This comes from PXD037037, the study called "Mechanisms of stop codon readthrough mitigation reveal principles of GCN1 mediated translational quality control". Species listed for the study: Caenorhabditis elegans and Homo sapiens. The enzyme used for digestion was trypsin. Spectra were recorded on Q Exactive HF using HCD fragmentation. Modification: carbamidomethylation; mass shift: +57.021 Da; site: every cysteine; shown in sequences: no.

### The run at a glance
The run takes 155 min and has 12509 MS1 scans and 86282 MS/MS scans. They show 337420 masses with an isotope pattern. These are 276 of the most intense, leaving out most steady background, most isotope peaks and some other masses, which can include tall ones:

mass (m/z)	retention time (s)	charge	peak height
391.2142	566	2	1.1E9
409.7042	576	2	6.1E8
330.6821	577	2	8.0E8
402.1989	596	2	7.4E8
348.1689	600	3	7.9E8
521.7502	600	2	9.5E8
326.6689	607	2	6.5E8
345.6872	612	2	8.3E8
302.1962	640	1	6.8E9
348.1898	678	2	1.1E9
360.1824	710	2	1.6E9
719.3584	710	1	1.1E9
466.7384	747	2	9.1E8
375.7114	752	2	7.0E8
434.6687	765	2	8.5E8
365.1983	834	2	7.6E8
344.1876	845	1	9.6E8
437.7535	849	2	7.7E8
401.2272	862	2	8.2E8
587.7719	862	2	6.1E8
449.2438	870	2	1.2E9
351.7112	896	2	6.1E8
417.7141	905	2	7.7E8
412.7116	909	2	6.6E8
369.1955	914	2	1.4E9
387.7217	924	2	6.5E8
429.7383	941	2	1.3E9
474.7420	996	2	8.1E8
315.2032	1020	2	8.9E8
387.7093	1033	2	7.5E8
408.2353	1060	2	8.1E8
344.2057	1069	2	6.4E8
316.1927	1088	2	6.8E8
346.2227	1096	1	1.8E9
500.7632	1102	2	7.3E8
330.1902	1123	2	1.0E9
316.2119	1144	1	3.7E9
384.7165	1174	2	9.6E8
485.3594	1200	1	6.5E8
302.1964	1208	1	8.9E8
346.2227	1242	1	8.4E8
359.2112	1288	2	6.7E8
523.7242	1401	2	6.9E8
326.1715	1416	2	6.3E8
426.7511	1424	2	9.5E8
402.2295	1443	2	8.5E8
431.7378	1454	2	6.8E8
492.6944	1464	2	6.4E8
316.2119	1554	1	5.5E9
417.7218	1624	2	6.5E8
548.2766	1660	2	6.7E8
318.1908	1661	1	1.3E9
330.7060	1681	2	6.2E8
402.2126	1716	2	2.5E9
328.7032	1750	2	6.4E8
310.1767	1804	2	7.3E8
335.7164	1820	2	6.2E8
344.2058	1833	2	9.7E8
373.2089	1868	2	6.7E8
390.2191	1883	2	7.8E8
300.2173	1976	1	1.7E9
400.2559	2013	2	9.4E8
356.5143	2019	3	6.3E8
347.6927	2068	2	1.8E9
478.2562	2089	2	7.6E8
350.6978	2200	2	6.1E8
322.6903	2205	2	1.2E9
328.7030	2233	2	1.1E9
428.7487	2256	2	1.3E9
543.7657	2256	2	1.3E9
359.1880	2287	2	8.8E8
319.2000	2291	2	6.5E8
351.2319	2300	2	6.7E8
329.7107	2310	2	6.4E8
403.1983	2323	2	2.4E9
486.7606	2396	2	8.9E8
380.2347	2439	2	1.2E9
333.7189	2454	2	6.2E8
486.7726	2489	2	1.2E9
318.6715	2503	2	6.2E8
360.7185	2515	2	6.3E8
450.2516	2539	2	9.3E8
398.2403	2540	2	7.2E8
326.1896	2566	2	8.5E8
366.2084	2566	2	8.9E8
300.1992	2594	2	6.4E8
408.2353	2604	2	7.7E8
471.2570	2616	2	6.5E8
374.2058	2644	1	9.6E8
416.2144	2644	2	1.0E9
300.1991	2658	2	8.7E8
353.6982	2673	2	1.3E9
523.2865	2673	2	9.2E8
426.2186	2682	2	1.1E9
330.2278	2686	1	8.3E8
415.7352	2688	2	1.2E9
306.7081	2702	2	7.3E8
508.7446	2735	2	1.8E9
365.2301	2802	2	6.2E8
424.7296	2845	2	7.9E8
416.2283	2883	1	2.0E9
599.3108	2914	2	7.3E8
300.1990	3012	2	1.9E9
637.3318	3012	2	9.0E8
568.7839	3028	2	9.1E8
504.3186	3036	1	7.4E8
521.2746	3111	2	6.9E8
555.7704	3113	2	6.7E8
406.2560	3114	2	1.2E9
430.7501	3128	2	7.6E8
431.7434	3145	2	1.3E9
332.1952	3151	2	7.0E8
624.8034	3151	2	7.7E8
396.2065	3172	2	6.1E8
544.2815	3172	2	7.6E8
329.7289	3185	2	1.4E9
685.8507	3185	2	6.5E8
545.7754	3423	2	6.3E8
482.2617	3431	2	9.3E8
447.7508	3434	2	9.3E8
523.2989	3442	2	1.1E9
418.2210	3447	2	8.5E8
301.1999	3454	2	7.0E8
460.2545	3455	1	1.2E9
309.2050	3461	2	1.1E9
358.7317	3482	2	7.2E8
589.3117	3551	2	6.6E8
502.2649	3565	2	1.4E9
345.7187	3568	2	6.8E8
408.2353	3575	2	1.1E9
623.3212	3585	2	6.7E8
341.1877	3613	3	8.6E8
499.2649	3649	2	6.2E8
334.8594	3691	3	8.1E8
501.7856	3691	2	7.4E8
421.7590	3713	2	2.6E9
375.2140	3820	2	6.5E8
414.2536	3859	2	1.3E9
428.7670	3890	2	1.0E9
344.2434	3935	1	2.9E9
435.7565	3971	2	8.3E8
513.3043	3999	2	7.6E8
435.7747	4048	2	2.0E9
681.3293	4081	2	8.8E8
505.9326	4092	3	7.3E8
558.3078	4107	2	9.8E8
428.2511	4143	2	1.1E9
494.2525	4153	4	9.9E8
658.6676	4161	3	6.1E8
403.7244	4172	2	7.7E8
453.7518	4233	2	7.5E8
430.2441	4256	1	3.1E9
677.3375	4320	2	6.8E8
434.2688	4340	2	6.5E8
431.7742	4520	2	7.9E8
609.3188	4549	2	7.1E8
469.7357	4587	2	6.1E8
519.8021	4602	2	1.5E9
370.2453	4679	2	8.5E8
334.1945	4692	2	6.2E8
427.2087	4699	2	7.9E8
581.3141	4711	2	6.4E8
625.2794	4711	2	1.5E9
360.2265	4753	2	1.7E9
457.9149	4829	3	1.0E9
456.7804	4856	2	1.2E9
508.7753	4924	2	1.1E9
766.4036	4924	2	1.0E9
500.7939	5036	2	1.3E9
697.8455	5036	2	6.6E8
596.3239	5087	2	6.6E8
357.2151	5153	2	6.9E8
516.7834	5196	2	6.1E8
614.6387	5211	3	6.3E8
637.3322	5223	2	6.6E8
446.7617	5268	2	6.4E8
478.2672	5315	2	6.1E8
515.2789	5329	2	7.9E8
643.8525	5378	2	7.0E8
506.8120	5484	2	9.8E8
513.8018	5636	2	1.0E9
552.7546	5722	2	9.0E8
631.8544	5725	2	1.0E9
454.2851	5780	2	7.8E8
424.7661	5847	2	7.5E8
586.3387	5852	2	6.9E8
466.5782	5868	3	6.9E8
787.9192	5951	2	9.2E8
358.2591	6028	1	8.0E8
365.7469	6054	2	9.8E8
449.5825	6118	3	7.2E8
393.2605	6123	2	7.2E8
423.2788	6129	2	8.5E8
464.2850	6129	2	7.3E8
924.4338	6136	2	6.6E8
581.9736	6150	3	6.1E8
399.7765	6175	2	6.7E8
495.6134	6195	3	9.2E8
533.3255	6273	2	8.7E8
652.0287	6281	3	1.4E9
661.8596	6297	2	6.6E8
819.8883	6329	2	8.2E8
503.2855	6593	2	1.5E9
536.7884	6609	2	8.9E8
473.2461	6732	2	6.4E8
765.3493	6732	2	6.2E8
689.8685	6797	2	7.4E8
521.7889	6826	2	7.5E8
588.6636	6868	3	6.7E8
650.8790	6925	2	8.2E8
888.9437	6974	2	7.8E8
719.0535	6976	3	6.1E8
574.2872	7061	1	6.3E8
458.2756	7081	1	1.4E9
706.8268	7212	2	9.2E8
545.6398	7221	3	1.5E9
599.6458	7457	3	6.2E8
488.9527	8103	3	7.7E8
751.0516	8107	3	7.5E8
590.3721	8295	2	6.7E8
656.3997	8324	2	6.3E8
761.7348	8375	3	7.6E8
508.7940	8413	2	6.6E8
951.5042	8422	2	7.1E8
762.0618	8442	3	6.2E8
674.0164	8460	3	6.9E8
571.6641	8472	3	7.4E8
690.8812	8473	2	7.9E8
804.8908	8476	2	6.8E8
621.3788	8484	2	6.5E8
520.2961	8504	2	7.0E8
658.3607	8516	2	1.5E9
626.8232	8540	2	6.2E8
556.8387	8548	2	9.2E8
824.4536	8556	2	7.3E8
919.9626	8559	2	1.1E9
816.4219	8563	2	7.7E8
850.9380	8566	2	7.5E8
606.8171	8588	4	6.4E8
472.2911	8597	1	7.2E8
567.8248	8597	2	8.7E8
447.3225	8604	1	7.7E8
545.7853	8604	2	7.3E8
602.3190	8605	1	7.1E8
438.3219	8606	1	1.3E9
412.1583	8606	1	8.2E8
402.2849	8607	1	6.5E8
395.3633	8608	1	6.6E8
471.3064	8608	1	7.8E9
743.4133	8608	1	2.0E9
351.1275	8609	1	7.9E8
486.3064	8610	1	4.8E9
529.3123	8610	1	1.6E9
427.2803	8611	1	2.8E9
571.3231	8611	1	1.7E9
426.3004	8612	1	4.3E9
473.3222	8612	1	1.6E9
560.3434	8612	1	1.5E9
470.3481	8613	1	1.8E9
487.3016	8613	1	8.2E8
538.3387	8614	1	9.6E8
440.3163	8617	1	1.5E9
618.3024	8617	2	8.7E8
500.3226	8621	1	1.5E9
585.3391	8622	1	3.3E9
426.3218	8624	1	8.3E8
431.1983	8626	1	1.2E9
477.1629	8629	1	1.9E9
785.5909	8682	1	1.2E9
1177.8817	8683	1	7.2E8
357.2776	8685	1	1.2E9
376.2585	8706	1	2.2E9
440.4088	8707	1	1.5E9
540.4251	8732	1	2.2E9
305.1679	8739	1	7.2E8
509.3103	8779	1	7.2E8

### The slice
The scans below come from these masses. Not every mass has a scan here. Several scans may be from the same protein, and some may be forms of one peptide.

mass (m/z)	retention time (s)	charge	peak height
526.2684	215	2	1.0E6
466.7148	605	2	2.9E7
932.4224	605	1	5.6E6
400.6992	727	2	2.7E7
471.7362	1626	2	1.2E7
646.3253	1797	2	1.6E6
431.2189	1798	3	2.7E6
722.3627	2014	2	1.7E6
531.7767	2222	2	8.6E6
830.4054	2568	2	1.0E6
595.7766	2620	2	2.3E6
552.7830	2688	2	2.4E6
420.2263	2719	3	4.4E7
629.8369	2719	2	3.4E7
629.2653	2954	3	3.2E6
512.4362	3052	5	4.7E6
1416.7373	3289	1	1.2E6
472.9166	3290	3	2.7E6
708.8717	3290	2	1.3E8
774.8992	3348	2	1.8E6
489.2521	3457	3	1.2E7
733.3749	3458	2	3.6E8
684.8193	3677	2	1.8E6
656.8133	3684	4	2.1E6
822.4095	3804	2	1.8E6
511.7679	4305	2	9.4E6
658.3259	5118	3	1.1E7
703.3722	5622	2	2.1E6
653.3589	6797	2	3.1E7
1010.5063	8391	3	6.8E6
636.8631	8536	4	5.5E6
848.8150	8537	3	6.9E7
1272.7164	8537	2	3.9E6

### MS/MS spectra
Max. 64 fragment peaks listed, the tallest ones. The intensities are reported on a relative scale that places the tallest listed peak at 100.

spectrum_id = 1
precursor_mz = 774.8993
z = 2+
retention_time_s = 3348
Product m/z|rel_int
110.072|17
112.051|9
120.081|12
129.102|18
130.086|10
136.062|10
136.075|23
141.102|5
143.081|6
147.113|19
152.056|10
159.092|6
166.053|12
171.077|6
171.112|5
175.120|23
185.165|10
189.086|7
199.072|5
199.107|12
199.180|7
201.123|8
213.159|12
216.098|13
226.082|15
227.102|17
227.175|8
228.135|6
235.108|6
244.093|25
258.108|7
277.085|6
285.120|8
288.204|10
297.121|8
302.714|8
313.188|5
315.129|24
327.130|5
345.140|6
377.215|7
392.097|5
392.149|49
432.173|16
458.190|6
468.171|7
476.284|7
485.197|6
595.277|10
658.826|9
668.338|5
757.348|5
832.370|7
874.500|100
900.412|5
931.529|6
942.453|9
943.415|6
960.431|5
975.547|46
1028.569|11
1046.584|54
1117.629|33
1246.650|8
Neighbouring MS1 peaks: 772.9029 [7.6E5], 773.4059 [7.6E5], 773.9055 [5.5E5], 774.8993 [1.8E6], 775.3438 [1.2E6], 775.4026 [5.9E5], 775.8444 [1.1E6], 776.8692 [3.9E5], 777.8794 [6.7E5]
Rank 1: STNEAATPTTVVTTR [near certain, 99%]
Source protein: Moesin/ezrin/radixin homolog 1 (frm-1, G5EEG8)
Annotated peaks: {"171.077": "b2-H2O", "175.120": "y1", "189.086": "b2", "285.120": "b3-H2O", "297.121": "int NEA-H2O", "315.129": "int NEA", "327.130": "int TNE-H2O", "345.140": "int TNE", "377.215": "y3", "432.173": "b4", "476.284": "y4", "485.197": "b5-H2O", "874.500": "y8", "975.547": "y9", "1028.569": "y10-H2O", "1046.584": "y10", "1117.629": "y11"}

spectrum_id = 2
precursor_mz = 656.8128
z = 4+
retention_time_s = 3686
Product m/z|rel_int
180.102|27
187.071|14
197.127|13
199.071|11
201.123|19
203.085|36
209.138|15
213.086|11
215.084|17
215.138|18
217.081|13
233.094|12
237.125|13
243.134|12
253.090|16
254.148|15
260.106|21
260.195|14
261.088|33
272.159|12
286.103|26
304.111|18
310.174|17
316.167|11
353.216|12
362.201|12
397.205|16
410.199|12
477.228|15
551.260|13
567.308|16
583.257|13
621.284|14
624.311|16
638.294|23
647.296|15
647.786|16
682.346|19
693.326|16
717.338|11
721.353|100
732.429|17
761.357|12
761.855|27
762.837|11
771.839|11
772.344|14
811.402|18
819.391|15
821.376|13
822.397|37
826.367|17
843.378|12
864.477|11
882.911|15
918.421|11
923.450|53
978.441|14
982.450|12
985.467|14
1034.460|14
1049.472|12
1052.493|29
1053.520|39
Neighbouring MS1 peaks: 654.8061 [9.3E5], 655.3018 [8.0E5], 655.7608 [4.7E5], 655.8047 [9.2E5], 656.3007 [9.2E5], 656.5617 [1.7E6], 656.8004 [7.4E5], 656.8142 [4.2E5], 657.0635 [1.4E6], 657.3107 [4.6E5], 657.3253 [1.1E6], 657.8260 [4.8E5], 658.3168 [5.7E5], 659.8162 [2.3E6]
Rank 1: SSELEHAAIHDHSQVYHDGLSYK with an M+1 precursor [near certain, 99%]
Source protein: Moesin/ezrin/radixin homolog 1 (frm-1, G5EEG8)
Annotated peaks: {"286.103": "b3-H2O", "304.111": "b3", "310.174": "y2", "397.205": "y3", "410.199": "y7^2", "567.308": "y5", "693.326": "y18^3", "717.338": "y12^2", "762.837": "b14-H2O^2", "771.839": "b14^2", "772.344": "b14^2 13C", "819.391": "y7", "821.376": "b15^2", "826.367": "b22^3", "843.378": "y14^2", "982.450": "y8"}

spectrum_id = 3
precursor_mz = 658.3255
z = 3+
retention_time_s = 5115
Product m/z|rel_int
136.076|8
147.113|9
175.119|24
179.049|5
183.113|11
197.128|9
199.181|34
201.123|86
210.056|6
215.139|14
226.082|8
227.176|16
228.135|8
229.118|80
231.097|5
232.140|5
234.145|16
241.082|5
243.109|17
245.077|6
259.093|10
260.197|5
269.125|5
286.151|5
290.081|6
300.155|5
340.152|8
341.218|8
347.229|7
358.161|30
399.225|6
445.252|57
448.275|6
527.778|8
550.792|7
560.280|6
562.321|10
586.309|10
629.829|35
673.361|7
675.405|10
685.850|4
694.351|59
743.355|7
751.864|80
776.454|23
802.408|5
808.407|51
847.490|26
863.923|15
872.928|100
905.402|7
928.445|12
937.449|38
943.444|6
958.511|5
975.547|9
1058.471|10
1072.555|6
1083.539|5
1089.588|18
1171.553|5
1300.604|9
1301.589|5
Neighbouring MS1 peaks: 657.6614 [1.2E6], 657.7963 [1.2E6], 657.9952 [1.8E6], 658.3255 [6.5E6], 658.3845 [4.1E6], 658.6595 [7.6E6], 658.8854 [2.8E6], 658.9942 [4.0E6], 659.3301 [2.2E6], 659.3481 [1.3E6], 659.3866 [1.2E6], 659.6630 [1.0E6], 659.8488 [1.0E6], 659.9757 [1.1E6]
Rank 1: VEEIDESAARAELDAAQR [near certain, 99%]
Source protein: ATP synthase subunit delta, mitochondrial (F58F12.1, Q09544)
Annotated peaks: {"175.119": "y1", "201.123": "a2", "229.118": "b2", "231.097": "int EE-CO", "241.082": "int EE-H2O", "245.077": "int DE", "259.093": "int EE", "286.151": "y2-NH3", "300.155": "int LDA", "340.152": "b3-H2O", "358.161": "b3", "445.252": "y4", "550.792": "y10^2", "560.280": "y5", "586.309": "y11^2", "629.829": "y12^2", "673.361": "y6", "694.351": "y13^2", "743.355": "y14-NH3^2", "751.864": "y14^2", "802.408": "y7", "808.407": "y15^2", "863.923": "y16-H2O^2", "872.928": "y16^2", "928.445": "y17-H2O^2", "937.449": "y17^2", "1171.553": "b11", "1300.604": "b12"}

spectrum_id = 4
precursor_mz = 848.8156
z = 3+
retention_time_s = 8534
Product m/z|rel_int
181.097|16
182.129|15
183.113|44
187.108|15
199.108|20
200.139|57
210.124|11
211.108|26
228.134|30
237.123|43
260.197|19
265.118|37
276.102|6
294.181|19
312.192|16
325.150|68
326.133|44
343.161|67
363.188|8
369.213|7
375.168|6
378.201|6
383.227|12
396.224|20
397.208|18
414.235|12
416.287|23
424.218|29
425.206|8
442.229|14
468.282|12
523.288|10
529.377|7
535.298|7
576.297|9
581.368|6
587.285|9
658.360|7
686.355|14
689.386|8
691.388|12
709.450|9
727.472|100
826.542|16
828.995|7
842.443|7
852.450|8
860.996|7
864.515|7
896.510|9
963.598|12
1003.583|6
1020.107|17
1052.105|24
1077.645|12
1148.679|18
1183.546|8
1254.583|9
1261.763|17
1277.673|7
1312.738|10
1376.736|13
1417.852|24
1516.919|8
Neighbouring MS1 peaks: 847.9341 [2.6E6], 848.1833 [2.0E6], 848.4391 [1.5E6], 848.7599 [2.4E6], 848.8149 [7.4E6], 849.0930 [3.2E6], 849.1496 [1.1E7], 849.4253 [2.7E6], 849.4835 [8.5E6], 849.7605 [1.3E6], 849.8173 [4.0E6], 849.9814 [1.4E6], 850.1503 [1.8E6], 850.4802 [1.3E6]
Rank 1: QVDVPTLAGM(ox)VGVLANHVPTIGVLK [near certain, 99%]
Source protein: ATP synthase subunit delta, mitochondrial (F58F12.1, Q09544)
Annotated peaks: {"181.097": "int PT-H2O", "199.108": "int PT", "200.139": "a2", "210.124": "b2-H2O", "211.108": "b2-NH3", "228.134": "b2", "260.197": "y2", "276.102": "int AGM(ox)", "294.181": "int PTL-H2O", "312.192": "int PTL", "325.150": "b3-H2O", "326.133": "b3-NH3", "343.161": "b3", "369.213": "int PTIG", "375.168": "int AGM(ox)V", "383.227": "int PTLA", "414.235": "a4", "416.287": "y4", "424.218": "b4-H2O", "425.206": "b4-NH3", "442.229": "b4", "468.282": "int PTIGV", "581.368": "int PTIGVL", "587.285": "int PTLAGM(ox)", "727.472": "y7", "826.542": "y8", "828.995": "y17-CH4SO^2", "860.996": "y17^2", "864.515": "y18-CH4SO^2", "896.510": "y18^2", "963.598": "y9", "1003.583": "y20^2", "1020.107": "y21-CH4SO^2", "1052.105": "y21^2", "1077.645": "y10", "1148.679": "y11", "1261.763": "y12", "1417.852": "y14", "1516.919": "y15"}

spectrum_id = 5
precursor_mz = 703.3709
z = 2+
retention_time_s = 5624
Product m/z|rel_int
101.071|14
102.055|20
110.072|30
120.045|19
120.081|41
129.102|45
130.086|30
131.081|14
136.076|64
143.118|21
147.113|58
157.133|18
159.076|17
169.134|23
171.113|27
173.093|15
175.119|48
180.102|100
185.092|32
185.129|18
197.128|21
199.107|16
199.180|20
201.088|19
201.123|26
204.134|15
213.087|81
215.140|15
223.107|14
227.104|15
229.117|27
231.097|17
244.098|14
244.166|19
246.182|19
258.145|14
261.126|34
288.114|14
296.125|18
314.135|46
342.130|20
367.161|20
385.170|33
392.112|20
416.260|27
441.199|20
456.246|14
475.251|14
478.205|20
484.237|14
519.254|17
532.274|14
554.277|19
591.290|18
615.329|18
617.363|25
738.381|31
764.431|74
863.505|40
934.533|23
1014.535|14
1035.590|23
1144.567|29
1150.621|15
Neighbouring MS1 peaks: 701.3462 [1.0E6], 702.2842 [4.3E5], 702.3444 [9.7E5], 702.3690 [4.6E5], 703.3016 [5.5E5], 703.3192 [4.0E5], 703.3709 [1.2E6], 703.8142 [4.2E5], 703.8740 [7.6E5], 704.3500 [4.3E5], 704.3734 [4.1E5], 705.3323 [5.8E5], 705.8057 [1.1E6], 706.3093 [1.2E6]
Rank 1: ASPDTAVFSNAVVK [near certain, 99%]
Source protein: ATP synthase subunit delta, mitochondrial (F58F12.1, Q09544)
Annotated peaks: {"120.081": "Imm-F", "129.102": "y1-H2O", "130.086": "y1-NH3", "131.081": "a2", "147.113": "y1", "159.076": "b2", "246.182": "y2", "296.125": "int PDT-H2O", "314.135": "int PDT", "385.170": "int PDTA", "615.329": "y12-H2O^2", "617.363": "y6", "764.431": "y7", "863.505": "y8", "934.533": "y9", "1035.590": "y10", "1150.621": "y11"}

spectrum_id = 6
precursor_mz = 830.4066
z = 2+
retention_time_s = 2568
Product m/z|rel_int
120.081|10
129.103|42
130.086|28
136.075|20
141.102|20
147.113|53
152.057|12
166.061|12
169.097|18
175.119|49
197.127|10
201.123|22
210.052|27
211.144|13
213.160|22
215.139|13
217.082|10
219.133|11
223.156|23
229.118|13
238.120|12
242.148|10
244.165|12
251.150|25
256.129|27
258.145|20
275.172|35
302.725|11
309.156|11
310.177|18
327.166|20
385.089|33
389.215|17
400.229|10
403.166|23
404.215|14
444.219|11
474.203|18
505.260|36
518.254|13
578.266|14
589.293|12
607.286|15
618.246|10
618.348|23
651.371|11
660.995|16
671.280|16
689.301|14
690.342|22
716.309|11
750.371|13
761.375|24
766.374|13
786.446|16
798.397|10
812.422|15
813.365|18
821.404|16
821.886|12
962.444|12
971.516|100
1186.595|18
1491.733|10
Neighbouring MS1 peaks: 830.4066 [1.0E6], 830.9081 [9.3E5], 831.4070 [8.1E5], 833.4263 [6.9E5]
Rank 1: APSAM(ox)SQPIATAENQK [near certain, 99%]
Source protein: Moesin/ezrin/radixin homolog 1 (frm-1, G5EEG8)
Annotated peaks: {"129.103": "y1-H2O", "130.086": "y1-NH3", "141.102": "a2", "147.113": "y1", "169.097": "b2", "211.144": "int PI", "238.120": "b3-H2O", "256.129": "b3", "258.145": "y2-NH3", "275.172": "y2", "309.156": "b4-H2O", "327.166": "b4", "389.215": "y3", "403.166": "int PSAM(ox)", "474.203": "b5", "518.254": "y4", "589.293": "y5", "671.280": "b7-H2O", "690.342": "y6", "761.375": "y7", "821.404": "precursor-H2O^2", "821.886": "precursor-NH3^2", "971.516": "y9", "1186.595": "y11"}

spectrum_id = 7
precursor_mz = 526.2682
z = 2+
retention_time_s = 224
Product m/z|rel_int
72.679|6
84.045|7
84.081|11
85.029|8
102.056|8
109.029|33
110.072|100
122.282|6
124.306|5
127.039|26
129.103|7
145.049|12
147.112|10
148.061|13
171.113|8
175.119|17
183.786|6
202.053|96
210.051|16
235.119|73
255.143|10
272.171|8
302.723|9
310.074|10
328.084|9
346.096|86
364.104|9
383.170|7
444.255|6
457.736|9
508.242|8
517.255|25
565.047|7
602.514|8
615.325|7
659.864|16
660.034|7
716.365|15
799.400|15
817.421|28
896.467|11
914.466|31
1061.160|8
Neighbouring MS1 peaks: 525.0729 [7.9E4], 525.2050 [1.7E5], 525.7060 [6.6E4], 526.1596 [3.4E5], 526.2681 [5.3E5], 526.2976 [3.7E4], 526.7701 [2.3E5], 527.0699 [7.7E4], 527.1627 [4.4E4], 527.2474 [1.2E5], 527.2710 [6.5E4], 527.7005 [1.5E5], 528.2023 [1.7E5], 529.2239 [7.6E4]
Rank 1: HPTTSQQPR [near certain, 99%]
Source protein: Moesin/ezrin/radixin homolog 1 (frm-1, G5EEG8)
Annotated peaks: {"84.045": "Imm-Q-NH3", "110.072": "Imm-H", "175.119": "y1", "235.119": "b2", "255.143": "y2-NH3", "272.171": "y2", "457.736": "y8^2", "517.255": "precursor-H2O^2", "615.325": "y5", "716.365": "y6", "799.400": "y7-H2O", "817.421": "y7", "896.467": "y8-H2O", "914.466": "y8"}

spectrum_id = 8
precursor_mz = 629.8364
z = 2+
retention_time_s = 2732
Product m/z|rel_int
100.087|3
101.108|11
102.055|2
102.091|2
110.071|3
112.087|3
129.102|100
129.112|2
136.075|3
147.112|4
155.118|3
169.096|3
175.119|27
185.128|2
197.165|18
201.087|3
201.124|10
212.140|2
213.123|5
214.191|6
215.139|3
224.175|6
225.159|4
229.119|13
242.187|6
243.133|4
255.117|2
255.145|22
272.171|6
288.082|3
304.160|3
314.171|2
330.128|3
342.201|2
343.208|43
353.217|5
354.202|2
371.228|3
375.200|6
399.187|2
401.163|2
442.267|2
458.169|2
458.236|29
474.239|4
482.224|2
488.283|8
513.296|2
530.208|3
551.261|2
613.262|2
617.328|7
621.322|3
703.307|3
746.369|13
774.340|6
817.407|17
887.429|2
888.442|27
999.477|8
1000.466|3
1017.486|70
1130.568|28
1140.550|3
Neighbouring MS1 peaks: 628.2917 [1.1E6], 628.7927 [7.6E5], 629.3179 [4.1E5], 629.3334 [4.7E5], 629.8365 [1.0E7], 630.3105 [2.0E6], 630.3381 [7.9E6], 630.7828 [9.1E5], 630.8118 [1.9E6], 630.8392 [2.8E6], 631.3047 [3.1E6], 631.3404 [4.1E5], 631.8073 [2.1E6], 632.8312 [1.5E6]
Rank 1: KIEAAEEIAER [near certain, 99%]
Source protein: Mitochondrial prohibitin complex protein 1 (phb-1, Q9BKU4)
Annotated peaks: {"101.108": "a1", "102.055": "Imm-E", "112.087": "Imm-R-NH3", "129.112": "Imm-R", "175.119": "y1", "185.128": "int IA", "201.087": "int EA", "214.191": "a2", "215.139": "int IE-CO", "224.175": "b2-H2O", "225.159": "b2-NH3", "242.187": "b2", "243.133": "int IE", "304.160": "y2", "314.171": "int IEA", "330.128": "int AEE", "353.217": "b3-H2O", "354.202": "b3-NH3", "371.228": "b3", "375.200": "y3", "442.267": "b4", "488.283": "y4", "617.328": "y5", "621.322": "precursor-NH3^2", "746.369": "y6", "817.407": "y7", "888.442": "y8", "999.477": "y9-H2O", "1000.466": "y9-NH3", "1017.486": "y9", "1130.568": "y10"}

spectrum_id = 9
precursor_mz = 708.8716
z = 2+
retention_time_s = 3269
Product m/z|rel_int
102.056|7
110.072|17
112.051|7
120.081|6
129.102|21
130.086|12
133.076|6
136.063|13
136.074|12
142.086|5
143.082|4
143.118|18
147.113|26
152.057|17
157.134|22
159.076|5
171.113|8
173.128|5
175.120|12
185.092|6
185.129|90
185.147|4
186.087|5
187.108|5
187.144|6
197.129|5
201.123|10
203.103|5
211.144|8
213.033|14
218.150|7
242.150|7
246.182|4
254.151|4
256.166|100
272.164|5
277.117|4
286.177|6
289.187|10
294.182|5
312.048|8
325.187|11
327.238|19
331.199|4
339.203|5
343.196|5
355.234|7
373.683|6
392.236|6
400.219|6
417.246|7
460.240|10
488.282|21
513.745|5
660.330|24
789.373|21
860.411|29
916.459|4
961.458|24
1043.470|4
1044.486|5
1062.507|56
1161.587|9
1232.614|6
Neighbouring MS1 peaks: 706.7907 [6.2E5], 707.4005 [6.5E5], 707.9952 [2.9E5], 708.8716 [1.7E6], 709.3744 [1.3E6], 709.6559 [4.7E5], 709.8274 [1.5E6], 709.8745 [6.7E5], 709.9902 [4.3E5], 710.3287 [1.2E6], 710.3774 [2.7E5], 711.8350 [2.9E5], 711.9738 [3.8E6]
Rank 1: IAAVTTAEGDAQAAK [near certain, 99%]
Source protein: Mitochondrial prohibitin complex protein 1 (phb-1, Q9BKU4)
Annotated peaks: {"102.056": "Imm-E", "129.102": "y1-H2O", "130.086": "y1-NH3", "143.082": "int AA", "143.118": "int AV-CO", "147.113": "y1", "157.134": "a2", "171.113": "int AV", "185.092": "int TT-H2O", "185.129": "b2", "201.123": "y2-NH3", "203.103": "int TT", "218.150": "y2", "242.150": "int AAV", "256.166": "b3", "272.164": "y3-NH3", "289.187": "y3", "327.238": "a4", "343.196": "int AAVT", "355.234": "b4", "400.219": "y4-NH3", "417.246": "y4", "488.282": "y5", "660.330": "y7", "789.373": "y8", "860.411": "y9", "961.458": "y10", "1062.507": "y11", "1232.614": "y13"}

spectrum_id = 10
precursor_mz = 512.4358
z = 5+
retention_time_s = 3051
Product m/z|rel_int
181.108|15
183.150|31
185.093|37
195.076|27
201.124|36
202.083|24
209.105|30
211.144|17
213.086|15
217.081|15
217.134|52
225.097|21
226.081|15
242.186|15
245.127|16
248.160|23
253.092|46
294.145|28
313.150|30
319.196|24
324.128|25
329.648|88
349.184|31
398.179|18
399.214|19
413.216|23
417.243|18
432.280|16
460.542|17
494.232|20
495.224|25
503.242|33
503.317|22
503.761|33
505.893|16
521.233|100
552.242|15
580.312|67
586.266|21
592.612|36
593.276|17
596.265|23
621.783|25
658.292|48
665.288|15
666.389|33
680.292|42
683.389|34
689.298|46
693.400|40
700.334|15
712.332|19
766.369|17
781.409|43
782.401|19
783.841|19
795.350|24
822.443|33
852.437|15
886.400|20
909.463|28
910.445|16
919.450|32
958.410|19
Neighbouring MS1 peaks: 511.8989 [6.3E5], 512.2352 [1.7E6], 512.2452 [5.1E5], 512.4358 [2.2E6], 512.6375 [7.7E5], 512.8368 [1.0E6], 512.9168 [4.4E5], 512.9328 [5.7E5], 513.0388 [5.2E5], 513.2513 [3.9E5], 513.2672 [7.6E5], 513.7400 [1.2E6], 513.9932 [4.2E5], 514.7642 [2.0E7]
Rank 1: ETDLDHAPIADHANVYHHGDSSR with an M+1 precursor [very likely, 90%]
Source protein: Moesin/ezrin/radixin homolog 1 (frm-1, G5EEG8)
Annotated peaks: {"213.086": "b2-H2O", "245.127": "y2-NH3", "324.128": "int DHA", "329.648": "y6^2", "349.184": "y3", "398.179": "y7^2", "460.542": "y12^3", "521.233": "y5", "586.266": "y10^2", "592.612": "y16^3", "621.783": "y11^2", "658.292": "y6", "795.350": "y7", "958.410": "y8"}

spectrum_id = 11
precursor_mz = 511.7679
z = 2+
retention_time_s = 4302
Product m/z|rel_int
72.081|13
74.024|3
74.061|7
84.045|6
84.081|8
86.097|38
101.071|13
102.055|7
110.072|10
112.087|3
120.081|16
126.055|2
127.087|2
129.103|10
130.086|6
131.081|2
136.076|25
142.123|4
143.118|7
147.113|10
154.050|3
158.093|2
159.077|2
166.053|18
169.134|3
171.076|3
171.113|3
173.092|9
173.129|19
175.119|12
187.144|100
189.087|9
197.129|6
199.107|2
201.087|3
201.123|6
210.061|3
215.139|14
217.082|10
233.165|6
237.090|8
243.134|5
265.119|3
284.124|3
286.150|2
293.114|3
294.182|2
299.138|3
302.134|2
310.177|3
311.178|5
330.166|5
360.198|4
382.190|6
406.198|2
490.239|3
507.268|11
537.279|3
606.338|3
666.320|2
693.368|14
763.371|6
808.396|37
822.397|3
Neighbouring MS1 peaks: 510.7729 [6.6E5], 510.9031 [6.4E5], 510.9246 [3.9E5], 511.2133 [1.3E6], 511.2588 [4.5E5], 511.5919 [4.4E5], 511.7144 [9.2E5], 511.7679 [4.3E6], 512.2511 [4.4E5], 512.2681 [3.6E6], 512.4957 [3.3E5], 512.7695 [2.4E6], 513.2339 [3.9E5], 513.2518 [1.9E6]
Rank 1: TIDSVFGQR [near certain, 99%]
Source protein: Uncharacterized protein (CELE_F17C11.11, Q9BI97)
Annotated peaks: {"72.081": "Imm-V", "74.061": "a1", "84.045": "Imm-Q-NH3", "86.097": "Imm-L/I", "101.071": "Imm-Q", "112.087": "Imm-R-NH3", "120.081": "Imm-F", "158.093": "y1-NH3", "175.119": "y1", "187.144": "a2", "197.129": "b2-H2O", "215.139": "b2", "284.124": "int DSV-H2O", "286.150": "y2-NH3", "302.134": "int DSV", "330.166": "b3", "360.198": "y3", "490.239": "y4-NH3", "507.268": "y4", "606.338": "y5", "693.368": "y6", "808.396": "y7"}

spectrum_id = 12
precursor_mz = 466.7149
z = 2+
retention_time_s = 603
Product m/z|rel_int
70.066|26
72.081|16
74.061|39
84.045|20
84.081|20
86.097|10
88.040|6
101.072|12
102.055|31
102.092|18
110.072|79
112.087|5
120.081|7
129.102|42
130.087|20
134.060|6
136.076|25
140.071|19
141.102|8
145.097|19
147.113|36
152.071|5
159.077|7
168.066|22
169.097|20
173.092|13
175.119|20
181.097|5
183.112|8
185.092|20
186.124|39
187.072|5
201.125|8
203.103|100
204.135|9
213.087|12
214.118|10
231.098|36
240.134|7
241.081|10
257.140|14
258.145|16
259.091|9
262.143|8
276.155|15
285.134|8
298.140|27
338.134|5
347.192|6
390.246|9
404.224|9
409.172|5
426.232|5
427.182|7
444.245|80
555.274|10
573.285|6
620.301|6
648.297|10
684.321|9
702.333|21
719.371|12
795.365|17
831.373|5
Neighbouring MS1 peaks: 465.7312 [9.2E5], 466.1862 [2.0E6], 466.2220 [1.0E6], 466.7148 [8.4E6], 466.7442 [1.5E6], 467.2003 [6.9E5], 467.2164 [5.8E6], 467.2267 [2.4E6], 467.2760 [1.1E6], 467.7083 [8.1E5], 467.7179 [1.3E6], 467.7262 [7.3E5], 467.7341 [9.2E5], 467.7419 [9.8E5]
Rank 1: TEEEPAEK [near certain, 99%]
Source protein: Prothymosin alpha (CELE_T24B8.3, Q22719)
Annotated peaks: {"70.066": "Imm-P", "74.061": "a1", "84.045": "Imm-E-H2O", "84.081": "Imm-K-NH3", "102.055": "Imm-E", "129.102": "y1-H2O", "130.087": "y1-NH3", "147.113": "y1", "203.103": "a2", "213.087": "b2-H2O", "231.098": "b2", "258.145": "y2-H2O", "276.155": "y2", "298.140": "int EPA", "347.192": "y3", "426.232": "y4-H2O", "427.182": "int EEPA", "444.245": "y4", "555.274": "y5-H2O", "573.285": "y5", "684.321": "y6-H2O", "702.333": "y6", "831.373": "y7"}

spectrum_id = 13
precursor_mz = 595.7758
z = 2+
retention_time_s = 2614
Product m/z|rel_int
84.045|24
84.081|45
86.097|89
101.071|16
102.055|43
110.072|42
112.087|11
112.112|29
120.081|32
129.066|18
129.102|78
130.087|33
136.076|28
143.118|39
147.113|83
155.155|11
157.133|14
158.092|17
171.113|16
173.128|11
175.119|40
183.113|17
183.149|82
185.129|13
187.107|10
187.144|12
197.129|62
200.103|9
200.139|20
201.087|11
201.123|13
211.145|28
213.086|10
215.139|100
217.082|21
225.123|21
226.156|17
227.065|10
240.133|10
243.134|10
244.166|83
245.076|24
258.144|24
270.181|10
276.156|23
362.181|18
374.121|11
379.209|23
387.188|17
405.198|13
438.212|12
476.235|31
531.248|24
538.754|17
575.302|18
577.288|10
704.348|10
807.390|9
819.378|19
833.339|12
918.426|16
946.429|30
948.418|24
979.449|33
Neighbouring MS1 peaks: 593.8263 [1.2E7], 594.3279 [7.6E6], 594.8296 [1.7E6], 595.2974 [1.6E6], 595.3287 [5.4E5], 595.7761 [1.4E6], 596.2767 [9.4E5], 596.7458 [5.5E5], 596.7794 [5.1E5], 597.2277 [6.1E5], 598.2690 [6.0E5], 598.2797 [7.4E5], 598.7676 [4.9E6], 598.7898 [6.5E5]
Rank 1: EIEDEVAEEK [near certain, 99%]
Source protein: ARID domain-containing protein (let-526, J7SA49)
Annotated peaks: {"84.045": "Imm-E-H2O", "84.081": "Imm-K-NH3", "86.097": "Imm-L/I", "102.055": "a1", "129.102": "y1-H2O", "130.087": "y1-NH3", "147.113": "y1", "215.139": "a2", "225.123": "b2-H2O", "243.134": "b2", "258.144": "y2-H2O", "276.156": "y2", "374.121": "int EDE", "387.188": "y3-H2O", "405.198": "y3", "476.235": "y4", "531.248": "y9^2", "575.302": "y5", "704.348": "y6", "819.378": "y7", "948.418": "y8"}

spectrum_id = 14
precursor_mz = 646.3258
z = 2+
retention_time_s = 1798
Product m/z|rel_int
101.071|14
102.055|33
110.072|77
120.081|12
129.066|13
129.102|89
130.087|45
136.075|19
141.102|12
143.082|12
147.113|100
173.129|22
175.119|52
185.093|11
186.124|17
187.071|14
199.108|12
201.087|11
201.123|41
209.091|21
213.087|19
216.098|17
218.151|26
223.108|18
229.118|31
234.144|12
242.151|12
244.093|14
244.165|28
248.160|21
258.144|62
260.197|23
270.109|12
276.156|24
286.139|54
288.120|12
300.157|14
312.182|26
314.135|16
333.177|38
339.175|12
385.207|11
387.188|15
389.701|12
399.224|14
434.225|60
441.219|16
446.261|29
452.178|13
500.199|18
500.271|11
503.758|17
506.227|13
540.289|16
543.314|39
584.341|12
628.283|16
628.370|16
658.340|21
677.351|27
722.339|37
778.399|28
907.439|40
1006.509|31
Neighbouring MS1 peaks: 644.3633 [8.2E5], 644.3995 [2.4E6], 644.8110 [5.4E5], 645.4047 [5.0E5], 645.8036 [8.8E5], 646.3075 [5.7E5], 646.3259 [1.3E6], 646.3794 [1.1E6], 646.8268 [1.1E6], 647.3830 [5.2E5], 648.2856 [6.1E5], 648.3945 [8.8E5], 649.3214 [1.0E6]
Rank 1: DGIVETHVEHR [near certain, 99%]
Source protein: Moesin/ezrin/radixin homolog 1 (frm-1, G5EEG8)
Annotated peaks: {"102.055": "Imm-E", "110.072": "Imm-H", "175.119": "y1", "258.144": "a3", "286.139": "b3", "312.182": "y2", "339.175": "y5^2", "385.207": "b4", "389.701": "y6^2", "399.224": "int GIVE", "441.219": "y3", "503.758": "y8^2", "540.289": "y4", "677.351": "y5", "778.399": "y6", "907.439": "y7", "1006.509": "y8"}

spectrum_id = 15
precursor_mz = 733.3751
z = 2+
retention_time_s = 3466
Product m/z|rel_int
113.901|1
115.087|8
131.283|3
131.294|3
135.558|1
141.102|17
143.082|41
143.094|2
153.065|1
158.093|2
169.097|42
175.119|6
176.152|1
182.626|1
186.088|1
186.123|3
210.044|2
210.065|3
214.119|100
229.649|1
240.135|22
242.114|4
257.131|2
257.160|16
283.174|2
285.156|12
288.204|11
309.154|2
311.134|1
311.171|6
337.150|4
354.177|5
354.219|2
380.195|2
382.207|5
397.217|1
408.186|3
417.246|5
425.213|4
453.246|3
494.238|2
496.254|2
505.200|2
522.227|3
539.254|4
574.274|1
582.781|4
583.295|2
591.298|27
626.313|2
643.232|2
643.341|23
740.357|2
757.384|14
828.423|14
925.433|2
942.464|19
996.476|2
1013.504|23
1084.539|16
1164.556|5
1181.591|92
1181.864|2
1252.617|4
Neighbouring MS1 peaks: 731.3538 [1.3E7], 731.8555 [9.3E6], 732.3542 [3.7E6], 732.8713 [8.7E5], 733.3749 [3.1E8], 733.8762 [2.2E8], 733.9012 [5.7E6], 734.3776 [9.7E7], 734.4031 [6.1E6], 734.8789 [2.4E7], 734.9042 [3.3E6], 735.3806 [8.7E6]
Rank 1: AAAAPAANANPEELR [near certain, 99%]
Source protein: ATP synthase subunit delta, mitochondrial (F58F12.1, Q09544)
Annotated peaks: {"115.087": "a2", "141.102": "int AP-CO", "143.082": "b2", "158.093": "y1-NH3", "169.097": "int AP", "175.119": "y1", "186.088": "int AN", "186.123": "a3", "214.119": "b3", "240.135": "int AAP", "257.160": "a4", "285.156": "b4", "288.204": "y2", "311.171": "int AAAP", "354.177": "int PAAN", "382.207": "b5", "417.246": "y3", "425.213": "int PAANA", "453.246": "b6", "539.254": "int PAANAN", "582.781": "y11-NH3^2", "591.298": "y11^2", "626.313": "y5-NH3", "643.341": "y5", "740.357": "y6-NH3", "757.384": "y6", "828.423": "y7", "925.433": "y8-NH3", "942.464": "y8", "996.476": "y9-NH3", "1013.504": "y9", "1084.539": "y10", "1164.556": "y11-NH3", "1181.591": "y11", "1252.617": "y12"}

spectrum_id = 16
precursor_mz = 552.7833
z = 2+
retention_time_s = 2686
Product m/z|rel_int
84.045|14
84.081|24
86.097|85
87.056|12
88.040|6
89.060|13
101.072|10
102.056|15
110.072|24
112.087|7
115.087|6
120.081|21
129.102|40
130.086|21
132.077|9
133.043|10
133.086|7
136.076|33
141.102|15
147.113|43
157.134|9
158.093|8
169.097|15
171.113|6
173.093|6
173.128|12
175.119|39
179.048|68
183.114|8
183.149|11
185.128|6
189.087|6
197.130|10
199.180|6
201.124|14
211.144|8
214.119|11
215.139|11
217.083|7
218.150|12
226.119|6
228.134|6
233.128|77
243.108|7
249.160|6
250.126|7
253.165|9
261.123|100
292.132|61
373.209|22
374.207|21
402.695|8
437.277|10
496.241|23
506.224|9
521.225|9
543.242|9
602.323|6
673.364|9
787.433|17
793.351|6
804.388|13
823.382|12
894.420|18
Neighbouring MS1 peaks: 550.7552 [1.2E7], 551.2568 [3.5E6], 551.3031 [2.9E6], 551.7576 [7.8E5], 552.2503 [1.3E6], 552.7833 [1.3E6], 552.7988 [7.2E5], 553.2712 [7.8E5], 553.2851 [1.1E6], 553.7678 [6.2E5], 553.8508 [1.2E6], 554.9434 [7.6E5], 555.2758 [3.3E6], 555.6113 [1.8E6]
Rank 1: LPAGTEYPEK [near certain, 99%]
Source protein: Moesin/ezrin/radixin homolog 1 (frm-1, G5EEG8)
Annotated peaks: {"84.045": "Imm-E-H2O", "84.081": "Imm-K-NH3", "86.097": "Imm-L/I", "102.056": "Imm-E", "129.102": "y1-H2O", "130.086": "y1-NH3", "136.076": "Imm-Y", "147.113": "y1", "183.149": "a2", "211.144": "b2", "226.119": "int PAG", "373.209": "y3", "496.241": "y9^2", "823.382": "y7", "894.420": "y8"}

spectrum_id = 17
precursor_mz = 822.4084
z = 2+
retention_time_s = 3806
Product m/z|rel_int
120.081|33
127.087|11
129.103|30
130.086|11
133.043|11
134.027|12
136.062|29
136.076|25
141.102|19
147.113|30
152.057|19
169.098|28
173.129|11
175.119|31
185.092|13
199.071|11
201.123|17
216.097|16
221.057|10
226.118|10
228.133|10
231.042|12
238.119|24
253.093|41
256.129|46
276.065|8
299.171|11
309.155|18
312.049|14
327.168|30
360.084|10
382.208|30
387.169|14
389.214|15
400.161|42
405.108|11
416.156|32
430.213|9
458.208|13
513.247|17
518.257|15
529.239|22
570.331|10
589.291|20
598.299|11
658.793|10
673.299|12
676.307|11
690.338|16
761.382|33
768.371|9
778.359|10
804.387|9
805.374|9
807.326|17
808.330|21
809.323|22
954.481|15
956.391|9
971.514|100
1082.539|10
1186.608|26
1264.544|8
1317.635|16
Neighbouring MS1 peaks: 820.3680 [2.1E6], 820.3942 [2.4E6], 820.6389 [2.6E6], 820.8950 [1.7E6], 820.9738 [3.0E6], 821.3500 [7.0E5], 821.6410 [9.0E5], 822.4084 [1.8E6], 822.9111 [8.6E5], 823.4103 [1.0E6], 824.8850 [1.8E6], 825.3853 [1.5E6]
Relative to scan 6, this peptide measures about 16.00 Da lighter. Recurring here: that scan's y1, y3, y4, y5, y6, y7, y9 and y11. Moved by the same mass: that scan's b5 to 458.208.
Rank 1: APSAMSQPIATAENQK [near certain, 99%]
Source protein: Moesin/ezrin/radixin homolog 1 (frm-1, G5EEG8)
Annotated peaks: {"129.103": "y1-H2O", "130.086": "y1-NH3", "141.102": "a2", "147.113": "y1", "169.098": "b2", "185.092": "int PS", "216.097": "int SQ", "226.118": "int QP", "228.133": "a3", "238.119": "b3-H2O", "256.129": "b3", "299.171": "a4", "309.155": "b4-H2O", "327.168": "b4", "387.169": "int PSAM", "389.214": "y3", "430.213": "a5", "458.208": "b5", "518.257": "y4", "589.291": "y5", "673.299": "b7", "690.338": "y6", "761.382": "y7", "954.481": "b10", "971.514": "y9", "1082.539": "y10-NH3", "1186.608": "y11", "1317.635": "y12"}

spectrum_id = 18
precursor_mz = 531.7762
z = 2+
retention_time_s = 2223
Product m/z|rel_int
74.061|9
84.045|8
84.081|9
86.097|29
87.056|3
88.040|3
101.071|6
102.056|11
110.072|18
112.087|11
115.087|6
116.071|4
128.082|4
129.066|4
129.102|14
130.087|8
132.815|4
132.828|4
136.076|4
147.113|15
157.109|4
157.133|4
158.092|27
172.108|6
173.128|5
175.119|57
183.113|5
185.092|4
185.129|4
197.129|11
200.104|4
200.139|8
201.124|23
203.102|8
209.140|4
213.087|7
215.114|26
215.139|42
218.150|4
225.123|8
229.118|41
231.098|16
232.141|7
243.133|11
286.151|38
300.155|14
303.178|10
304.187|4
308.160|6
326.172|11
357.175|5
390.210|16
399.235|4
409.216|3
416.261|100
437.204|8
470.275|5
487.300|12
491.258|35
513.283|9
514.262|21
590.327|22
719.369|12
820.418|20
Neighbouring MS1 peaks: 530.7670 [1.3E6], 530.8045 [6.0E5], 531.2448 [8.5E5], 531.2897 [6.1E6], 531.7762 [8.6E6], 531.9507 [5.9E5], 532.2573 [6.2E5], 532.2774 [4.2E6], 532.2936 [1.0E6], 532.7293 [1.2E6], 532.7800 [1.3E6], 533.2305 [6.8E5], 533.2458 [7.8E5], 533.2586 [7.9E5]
Rank 1: ELTEVTGGTR [near certain, 99%]
Source protein: CYtochrome P450 family (cyp-34a8, O44658)
Annotated peaks: {"74.061": "Imm-T", "84.045": "Imm-E-H2O", "86.097": "Imm-L/I", "102.056": "a1", "112.087": "Imm-R-NH3", "157.109": "y1-H2O", "158.092": "y1-NH3", "175.119": "y1", "215.139": "a2", "225.123": "b2-H2O", "243.133": "b2", "326.172": "b3-H2O", "390.210": "y4", "491.258": "y5", "590.327": "y6", "719.369": "y7", "820.418": "y8"}

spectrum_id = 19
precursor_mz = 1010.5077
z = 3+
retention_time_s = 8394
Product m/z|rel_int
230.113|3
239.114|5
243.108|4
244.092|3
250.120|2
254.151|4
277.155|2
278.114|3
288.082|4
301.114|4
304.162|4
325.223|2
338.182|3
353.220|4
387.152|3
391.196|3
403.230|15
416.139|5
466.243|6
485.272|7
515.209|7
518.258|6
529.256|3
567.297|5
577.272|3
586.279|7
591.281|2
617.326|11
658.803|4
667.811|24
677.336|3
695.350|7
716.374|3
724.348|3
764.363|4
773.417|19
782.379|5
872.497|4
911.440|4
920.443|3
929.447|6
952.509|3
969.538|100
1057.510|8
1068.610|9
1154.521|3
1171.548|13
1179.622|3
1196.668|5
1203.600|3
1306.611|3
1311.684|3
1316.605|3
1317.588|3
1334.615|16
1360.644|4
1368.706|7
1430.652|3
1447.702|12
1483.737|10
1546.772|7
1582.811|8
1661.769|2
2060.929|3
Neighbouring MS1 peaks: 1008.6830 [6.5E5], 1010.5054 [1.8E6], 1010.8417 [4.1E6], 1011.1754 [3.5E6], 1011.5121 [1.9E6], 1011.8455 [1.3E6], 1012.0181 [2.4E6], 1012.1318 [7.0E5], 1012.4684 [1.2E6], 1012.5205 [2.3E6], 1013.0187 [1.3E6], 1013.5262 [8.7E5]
Rank 1: HTVQTQSFQNYIVDGDQVPVGVVDVER [near certain, 99%]
Source protein: Moesin/ezrin/radixin homolog 1 (frm-1, G5EEG8)
Annotated peaks: {"230.113": "int QT", "239.114": "b2", "243.108": "int QN", "244.092": "int DQ", "250.120": "int NY-CO", "254.151": "int PVG", "277.155": "int YI", "278.114": "int NY", "288.082": "int DGD", "301.114": "int GDQ", "304.162": "y2", "338.182": "b3", "353.220": "int VPVG", "387.152": "int VDGD", "391.196": "int NYI", "403.230": "y3", "416.139": "int DGDQ", "466.243": "b4", "485.272": "y9^2", "518.258": "y4", "529.256": "b9^2", "567.297": "b5", "577.272": "b10-H2O^2", "586.279": "b10^2", "617.326": "y5", "658.803": "b11-H2O^2", "667.811": "b11^2", "677.336": "b6-H2O", "695.350": "b6", "724.348": "b12^2", "764.363": "b7-H2O", "773.417": "y7", "782.379": "b7", "872.497": "y8", "911.440": "b8-H2O", "929.447": "b8", "952.509": "y9-NH3", "969.538": "y9", "1057.510": "b9", "1068.610": "y10", "1154.521": "b10-NH3", "1171.548": "b10", "1196.668": "y11", "1306.611": "a11", "1311.684": "y12", "1316.605": "b11-H2O", "1317.588": "b11-NH3", "1334.615": "b11", "1368.706": "y13", "1447.702": "b12", "1483.737": "y14", "1546.772": "b13", "1582.811": "y15"}

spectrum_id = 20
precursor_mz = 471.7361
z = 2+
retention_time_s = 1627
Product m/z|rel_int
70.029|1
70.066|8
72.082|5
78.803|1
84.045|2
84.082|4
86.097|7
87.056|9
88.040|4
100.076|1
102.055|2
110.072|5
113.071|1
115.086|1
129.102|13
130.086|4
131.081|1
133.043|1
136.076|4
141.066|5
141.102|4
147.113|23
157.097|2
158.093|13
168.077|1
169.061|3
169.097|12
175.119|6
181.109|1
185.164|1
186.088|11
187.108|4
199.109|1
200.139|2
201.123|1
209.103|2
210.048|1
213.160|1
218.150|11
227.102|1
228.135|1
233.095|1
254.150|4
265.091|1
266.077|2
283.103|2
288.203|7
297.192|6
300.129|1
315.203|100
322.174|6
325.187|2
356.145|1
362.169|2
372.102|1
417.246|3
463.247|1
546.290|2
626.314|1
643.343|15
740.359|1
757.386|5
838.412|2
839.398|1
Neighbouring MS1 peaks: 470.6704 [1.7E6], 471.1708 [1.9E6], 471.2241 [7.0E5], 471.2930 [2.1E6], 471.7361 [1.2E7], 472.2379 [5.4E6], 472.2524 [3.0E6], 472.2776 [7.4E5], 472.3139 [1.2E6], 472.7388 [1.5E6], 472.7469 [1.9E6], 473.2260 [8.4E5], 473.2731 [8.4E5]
Relative to scan 15, this peptide measures about 523.28 Da lighter. The peaks in common include that scan's y1, y2, y3, y5 and y6.
Rank 1: NANPEELR [near certain, 99%]
Source protein: ATP synthase subunit delta, mitochondrial (F58F12.1, Q09544)
Annotated peaks: {"70.066": "Imm-P", "84.045": "Imm-E-H2O", "86.097": "Imm-L/I", "87.056": "a1", "102.055": "Imm-E", "158.093": "a2", "168.077": "b2-H2O", "169.061": "b2-NH3", "175.119": "y1", "186.088": "b2", "283.103": "b3-NH3", "288.203": "y2", "300.129": "b3", "322.174": "y5^2", "356.145": "int PEE", "417.246": "y3", "546.290": "y4", "626.314": "y5-NH3", "643.343": "y5", "740.359": "y6-NH3", "757.386": "y6"}

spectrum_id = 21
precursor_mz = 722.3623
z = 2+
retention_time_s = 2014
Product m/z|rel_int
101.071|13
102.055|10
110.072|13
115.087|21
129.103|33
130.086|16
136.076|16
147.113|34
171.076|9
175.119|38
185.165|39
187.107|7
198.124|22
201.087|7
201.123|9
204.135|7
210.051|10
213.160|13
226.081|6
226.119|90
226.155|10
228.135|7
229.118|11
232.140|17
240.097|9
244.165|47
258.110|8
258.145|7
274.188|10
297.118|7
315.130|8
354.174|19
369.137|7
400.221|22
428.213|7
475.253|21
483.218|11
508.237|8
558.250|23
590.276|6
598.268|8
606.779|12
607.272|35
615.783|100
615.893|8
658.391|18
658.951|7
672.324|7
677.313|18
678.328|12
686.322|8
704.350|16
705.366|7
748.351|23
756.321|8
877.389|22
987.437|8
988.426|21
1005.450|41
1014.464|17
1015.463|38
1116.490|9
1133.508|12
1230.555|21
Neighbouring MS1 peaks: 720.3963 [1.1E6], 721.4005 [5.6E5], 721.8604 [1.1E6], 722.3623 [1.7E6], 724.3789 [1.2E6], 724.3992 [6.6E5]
Rank 1: VLPQQEASDSGSPK with an M+1 precursor [near certain, 99%]
Source protein: Moesin/ezrin/radixin homolog 1 (frm-1, G5EEG8)
Annotated peaks: {"101.071": "Imm-Q", "102.055": "Imm-E", "129.103": "y1-H2O", "130.086": "y1-NH3", "147.113": "y1", "185.165": "a2", "198.124": "int PQ-CO", "201.087": "int EA", "213.160": "b2", "226.119": "int PQ", "226.155": "y2-H2O", "240.097": "int QE-H2O", "244.165": "y2", "258.110": "int QE", "354.174": "int PQQ", "475.253": "y5", "483.218": "int PQQE", "558.250": "y11-H2O^2", "590.276": "y6", "606.779": "y12-H2O^2", "607.272": "y12-NH3^2", "615.783": "y12^2", "672.324": "y13^2", "677.313": "y7", "748.351": "y8", "877.389": "y9", "987.437": "y10-H2O", "988.426": "y10-NH3", "1005.450": "y10", "1116.490": "y11-NH3", "1133.508": "y11", "1230.555": "y12"}

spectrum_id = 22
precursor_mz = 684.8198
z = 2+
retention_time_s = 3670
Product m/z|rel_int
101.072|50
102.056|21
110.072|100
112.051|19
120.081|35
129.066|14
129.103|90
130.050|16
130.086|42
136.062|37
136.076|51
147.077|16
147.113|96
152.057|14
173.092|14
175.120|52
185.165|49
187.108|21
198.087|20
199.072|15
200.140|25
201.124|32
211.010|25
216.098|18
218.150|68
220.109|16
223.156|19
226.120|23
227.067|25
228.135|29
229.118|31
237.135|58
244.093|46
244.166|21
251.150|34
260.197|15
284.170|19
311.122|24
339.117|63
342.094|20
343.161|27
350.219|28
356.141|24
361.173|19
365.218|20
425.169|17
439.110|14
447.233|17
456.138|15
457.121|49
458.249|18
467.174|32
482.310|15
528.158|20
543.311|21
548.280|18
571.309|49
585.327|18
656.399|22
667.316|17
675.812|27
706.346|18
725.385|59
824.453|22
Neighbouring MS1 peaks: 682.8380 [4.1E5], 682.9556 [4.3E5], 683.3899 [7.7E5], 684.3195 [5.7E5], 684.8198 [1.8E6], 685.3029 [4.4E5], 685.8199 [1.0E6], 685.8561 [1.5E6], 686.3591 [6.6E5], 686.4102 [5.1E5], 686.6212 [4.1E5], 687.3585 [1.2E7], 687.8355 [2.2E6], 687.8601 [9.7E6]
Rank 1: QDDDAVSTATFAK [near certain, 99%]
Source protein: Moesin/ezrin/radixin homolog 1 (frm-1, G5EEG8)
Annotated peaks: {"101.072": "a1", "120.081": "Imm-F", "129.103": "y1-H2O", "130.086": "y1-NH3", "147.113": "y1", "200.140": "y2-H2O", "201.124": "y2-NH3", "216.098": "a2", "218.150": "y2", "227.067": "b2-NH3", "244.093": "b2", "342.094": "b3-NH3", "361.173": "int STAT", "365.218": "y3", "456.138": "b4-H2O", "457.121": "b4-NH3", "528.158": "b5-NH3", "675.812": "precursor-H2O^2", "725.385": "y7", "824.453": "y8"}

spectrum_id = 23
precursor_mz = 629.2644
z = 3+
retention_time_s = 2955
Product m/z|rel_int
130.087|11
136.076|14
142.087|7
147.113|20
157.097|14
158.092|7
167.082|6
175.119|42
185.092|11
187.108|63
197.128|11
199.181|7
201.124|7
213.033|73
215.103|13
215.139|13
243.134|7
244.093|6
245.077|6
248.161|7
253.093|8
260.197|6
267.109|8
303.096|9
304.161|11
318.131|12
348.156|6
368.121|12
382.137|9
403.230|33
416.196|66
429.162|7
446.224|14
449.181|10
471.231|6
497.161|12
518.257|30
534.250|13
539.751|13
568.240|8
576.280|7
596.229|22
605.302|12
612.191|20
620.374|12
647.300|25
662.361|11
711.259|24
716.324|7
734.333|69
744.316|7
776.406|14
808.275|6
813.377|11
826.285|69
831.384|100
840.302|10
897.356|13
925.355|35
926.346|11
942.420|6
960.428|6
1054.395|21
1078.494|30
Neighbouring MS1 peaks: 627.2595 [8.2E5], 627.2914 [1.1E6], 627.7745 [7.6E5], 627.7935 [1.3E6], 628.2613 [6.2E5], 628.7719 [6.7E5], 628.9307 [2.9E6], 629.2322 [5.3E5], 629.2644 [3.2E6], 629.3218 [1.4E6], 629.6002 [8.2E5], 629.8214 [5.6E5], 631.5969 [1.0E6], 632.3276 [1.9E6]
Rank 1: DVDEHDDVEPSEDVER with an M+1 precursor [near certain, 99%]
Source protein: Uncharacterized protein (CELE_F17C11.11, Q9BI97)
Annotated peaks: {"157.097": "int PS-CO", "158.092": "y1-NH3", "167.082": "int PS-H2O", "175.119": "y1", "185.092": "int PS", "187.108": "a2", "215.103": "b2", "245.077": "int DE", "253.093": "int HD", "267.109": "int EH", "304.161": "y2", "368.121": "int HDD", "382.137": "int DEH", "403.230": "y3", "416.196": "y7^2", "429.162": "int PSED", "497.161": "int DEHD", "518.257": "y4", "568.240": "a5", "596.229": "b5", "647.300": "y5", "711.259": "b6", "716.324": "y6-H2O", "734.333": "y6", "808.275": "b7-H2O", "813.377": "y7-H2O", "826.285": "b7", "831.384": "y7", "897.356": "a8", "925.355": "b8", "942.420": "y8-H2O", "960.428": "y8", "1054.395": "b9"}

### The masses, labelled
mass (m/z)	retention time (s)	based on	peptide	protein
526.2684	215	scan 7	HPTTSQQPR	frm-1
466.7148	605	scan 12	TEEEPAEK	Prothymosin alpha (Q22719)
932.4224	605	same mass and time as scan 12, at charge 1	TEEEPAEK	Prothymosin alpha (Q22719)
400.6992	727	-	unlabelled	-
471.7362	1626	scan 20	NANPEELR	F58F12.1
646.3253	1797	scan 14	DGIVETHVEHR	frm-1
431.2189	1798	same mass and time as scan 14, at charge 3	DGIVETHVEHR	frm-1
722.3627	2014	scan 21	VLPQQEASDSGSPK with an M+1 precursor	frm-1
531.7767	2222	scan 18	ELTEVTGGTR	cyp-34a8
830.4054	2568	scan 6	APSAM(ox)SQPIATAENQK	frm-1
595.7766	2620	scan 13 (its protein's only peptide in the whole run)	EIEDEVAEEK	let-526 (rests on one peptide)
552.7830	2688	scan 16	LPAGTEYPEK	frm-1
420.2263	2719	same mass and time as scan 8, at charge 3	KIEAAEEIAER	phb-1
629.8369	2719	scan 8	KIEAAEEIAER	phb-1
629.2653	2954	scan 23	DVDEHDDVEPSEDVER with an M+1 precursor	Uncharacterized protein (Q9BI97)
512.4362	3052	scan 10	ETDLDHAPIADHANVYHHGDSSR with an M+1 precursor	frm-1
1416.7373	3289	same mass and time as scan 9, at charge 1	IAAVTTAEGDAQAAK	phb-1
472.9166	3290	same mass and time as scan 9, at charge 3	IAAVTTAEGDAQAAK	phb-1
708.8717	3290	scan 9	IAAVTTAEGDAQAAK	phb-1
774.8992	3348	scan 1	STNEAATPTTVVTTR	frm-1
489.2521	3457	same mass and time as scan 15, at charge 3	AAAAPAANANPEELR	F58F12.1
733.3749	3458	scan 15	AAAAPAANANPEELR	F58F12.1
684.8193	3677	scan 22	QDDDAVSTATFAK	frm-1
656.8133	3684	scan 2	SSELEHAAIHDHSQVYHDGLSYK with an M+1 precursor	frm-1
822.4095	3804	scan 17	APSAMSQPIATAENQK	frm-1
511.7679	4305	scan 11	TIDSVFGQR	Uncharacterized protein (Q9BI97)
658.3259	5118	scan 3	VEEIDESAARAELDAAQR	F58F12.1
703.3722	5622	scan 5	ASPDTAVFSNAVVK	F58F12.1
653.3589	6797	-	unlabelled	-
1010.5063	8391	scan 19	HTVQTQSFQNYIVDGDQVPVGVVDVER	frm-1
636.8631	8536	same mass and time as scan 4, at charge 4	QVDVPTLAGM(ox)VGVLANHVPTIGVLK	F58F12.1
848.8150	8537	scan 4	QVDVPTLAGM(ox)VGVLANHVPTIGVLK	F58F12.1
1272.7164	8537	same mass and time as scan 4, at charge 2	QVDVPTLAGM(ox)VGVLANHVPTIGVLK	F58F12.1

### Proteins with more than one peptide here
- Scans 1, 2, 6, 7, 10, 14, 16, 17, 19, 21 and 22: 10 peptides of Moesin/ezrin/radixin homolog 1 (frm-1, G5EEG8). These scans cover residues 12-20, 355-370, 403-415, 774-788, 1034-1043, 1319-1341, 3727-3749, 3775-3788, 4486-4512 and 4596-4606 of its 4648 residues.
- Scans 3, 4, 5, 15 and 20: 5 peptides of ATP synthase subunit delta, mitochondrial (F58F12.1, Q09544). These scans cover residues 18-32, 36-74 and 115-132 of its 163 residues.
- Scans 8 and 9: 2 peptides of Mitochondrial prohibitin complex protein 1 (phb-1, Q9BKU4). These scans cover residues 211-225 and 243-253 of its 275 residues.
- Scans 11 and 23: 2 peptides of Uncharacterized protein (CELE_F17C11.11, Q9BI97). These scans cover residues 144-152 and 238-253 of its 282 residues.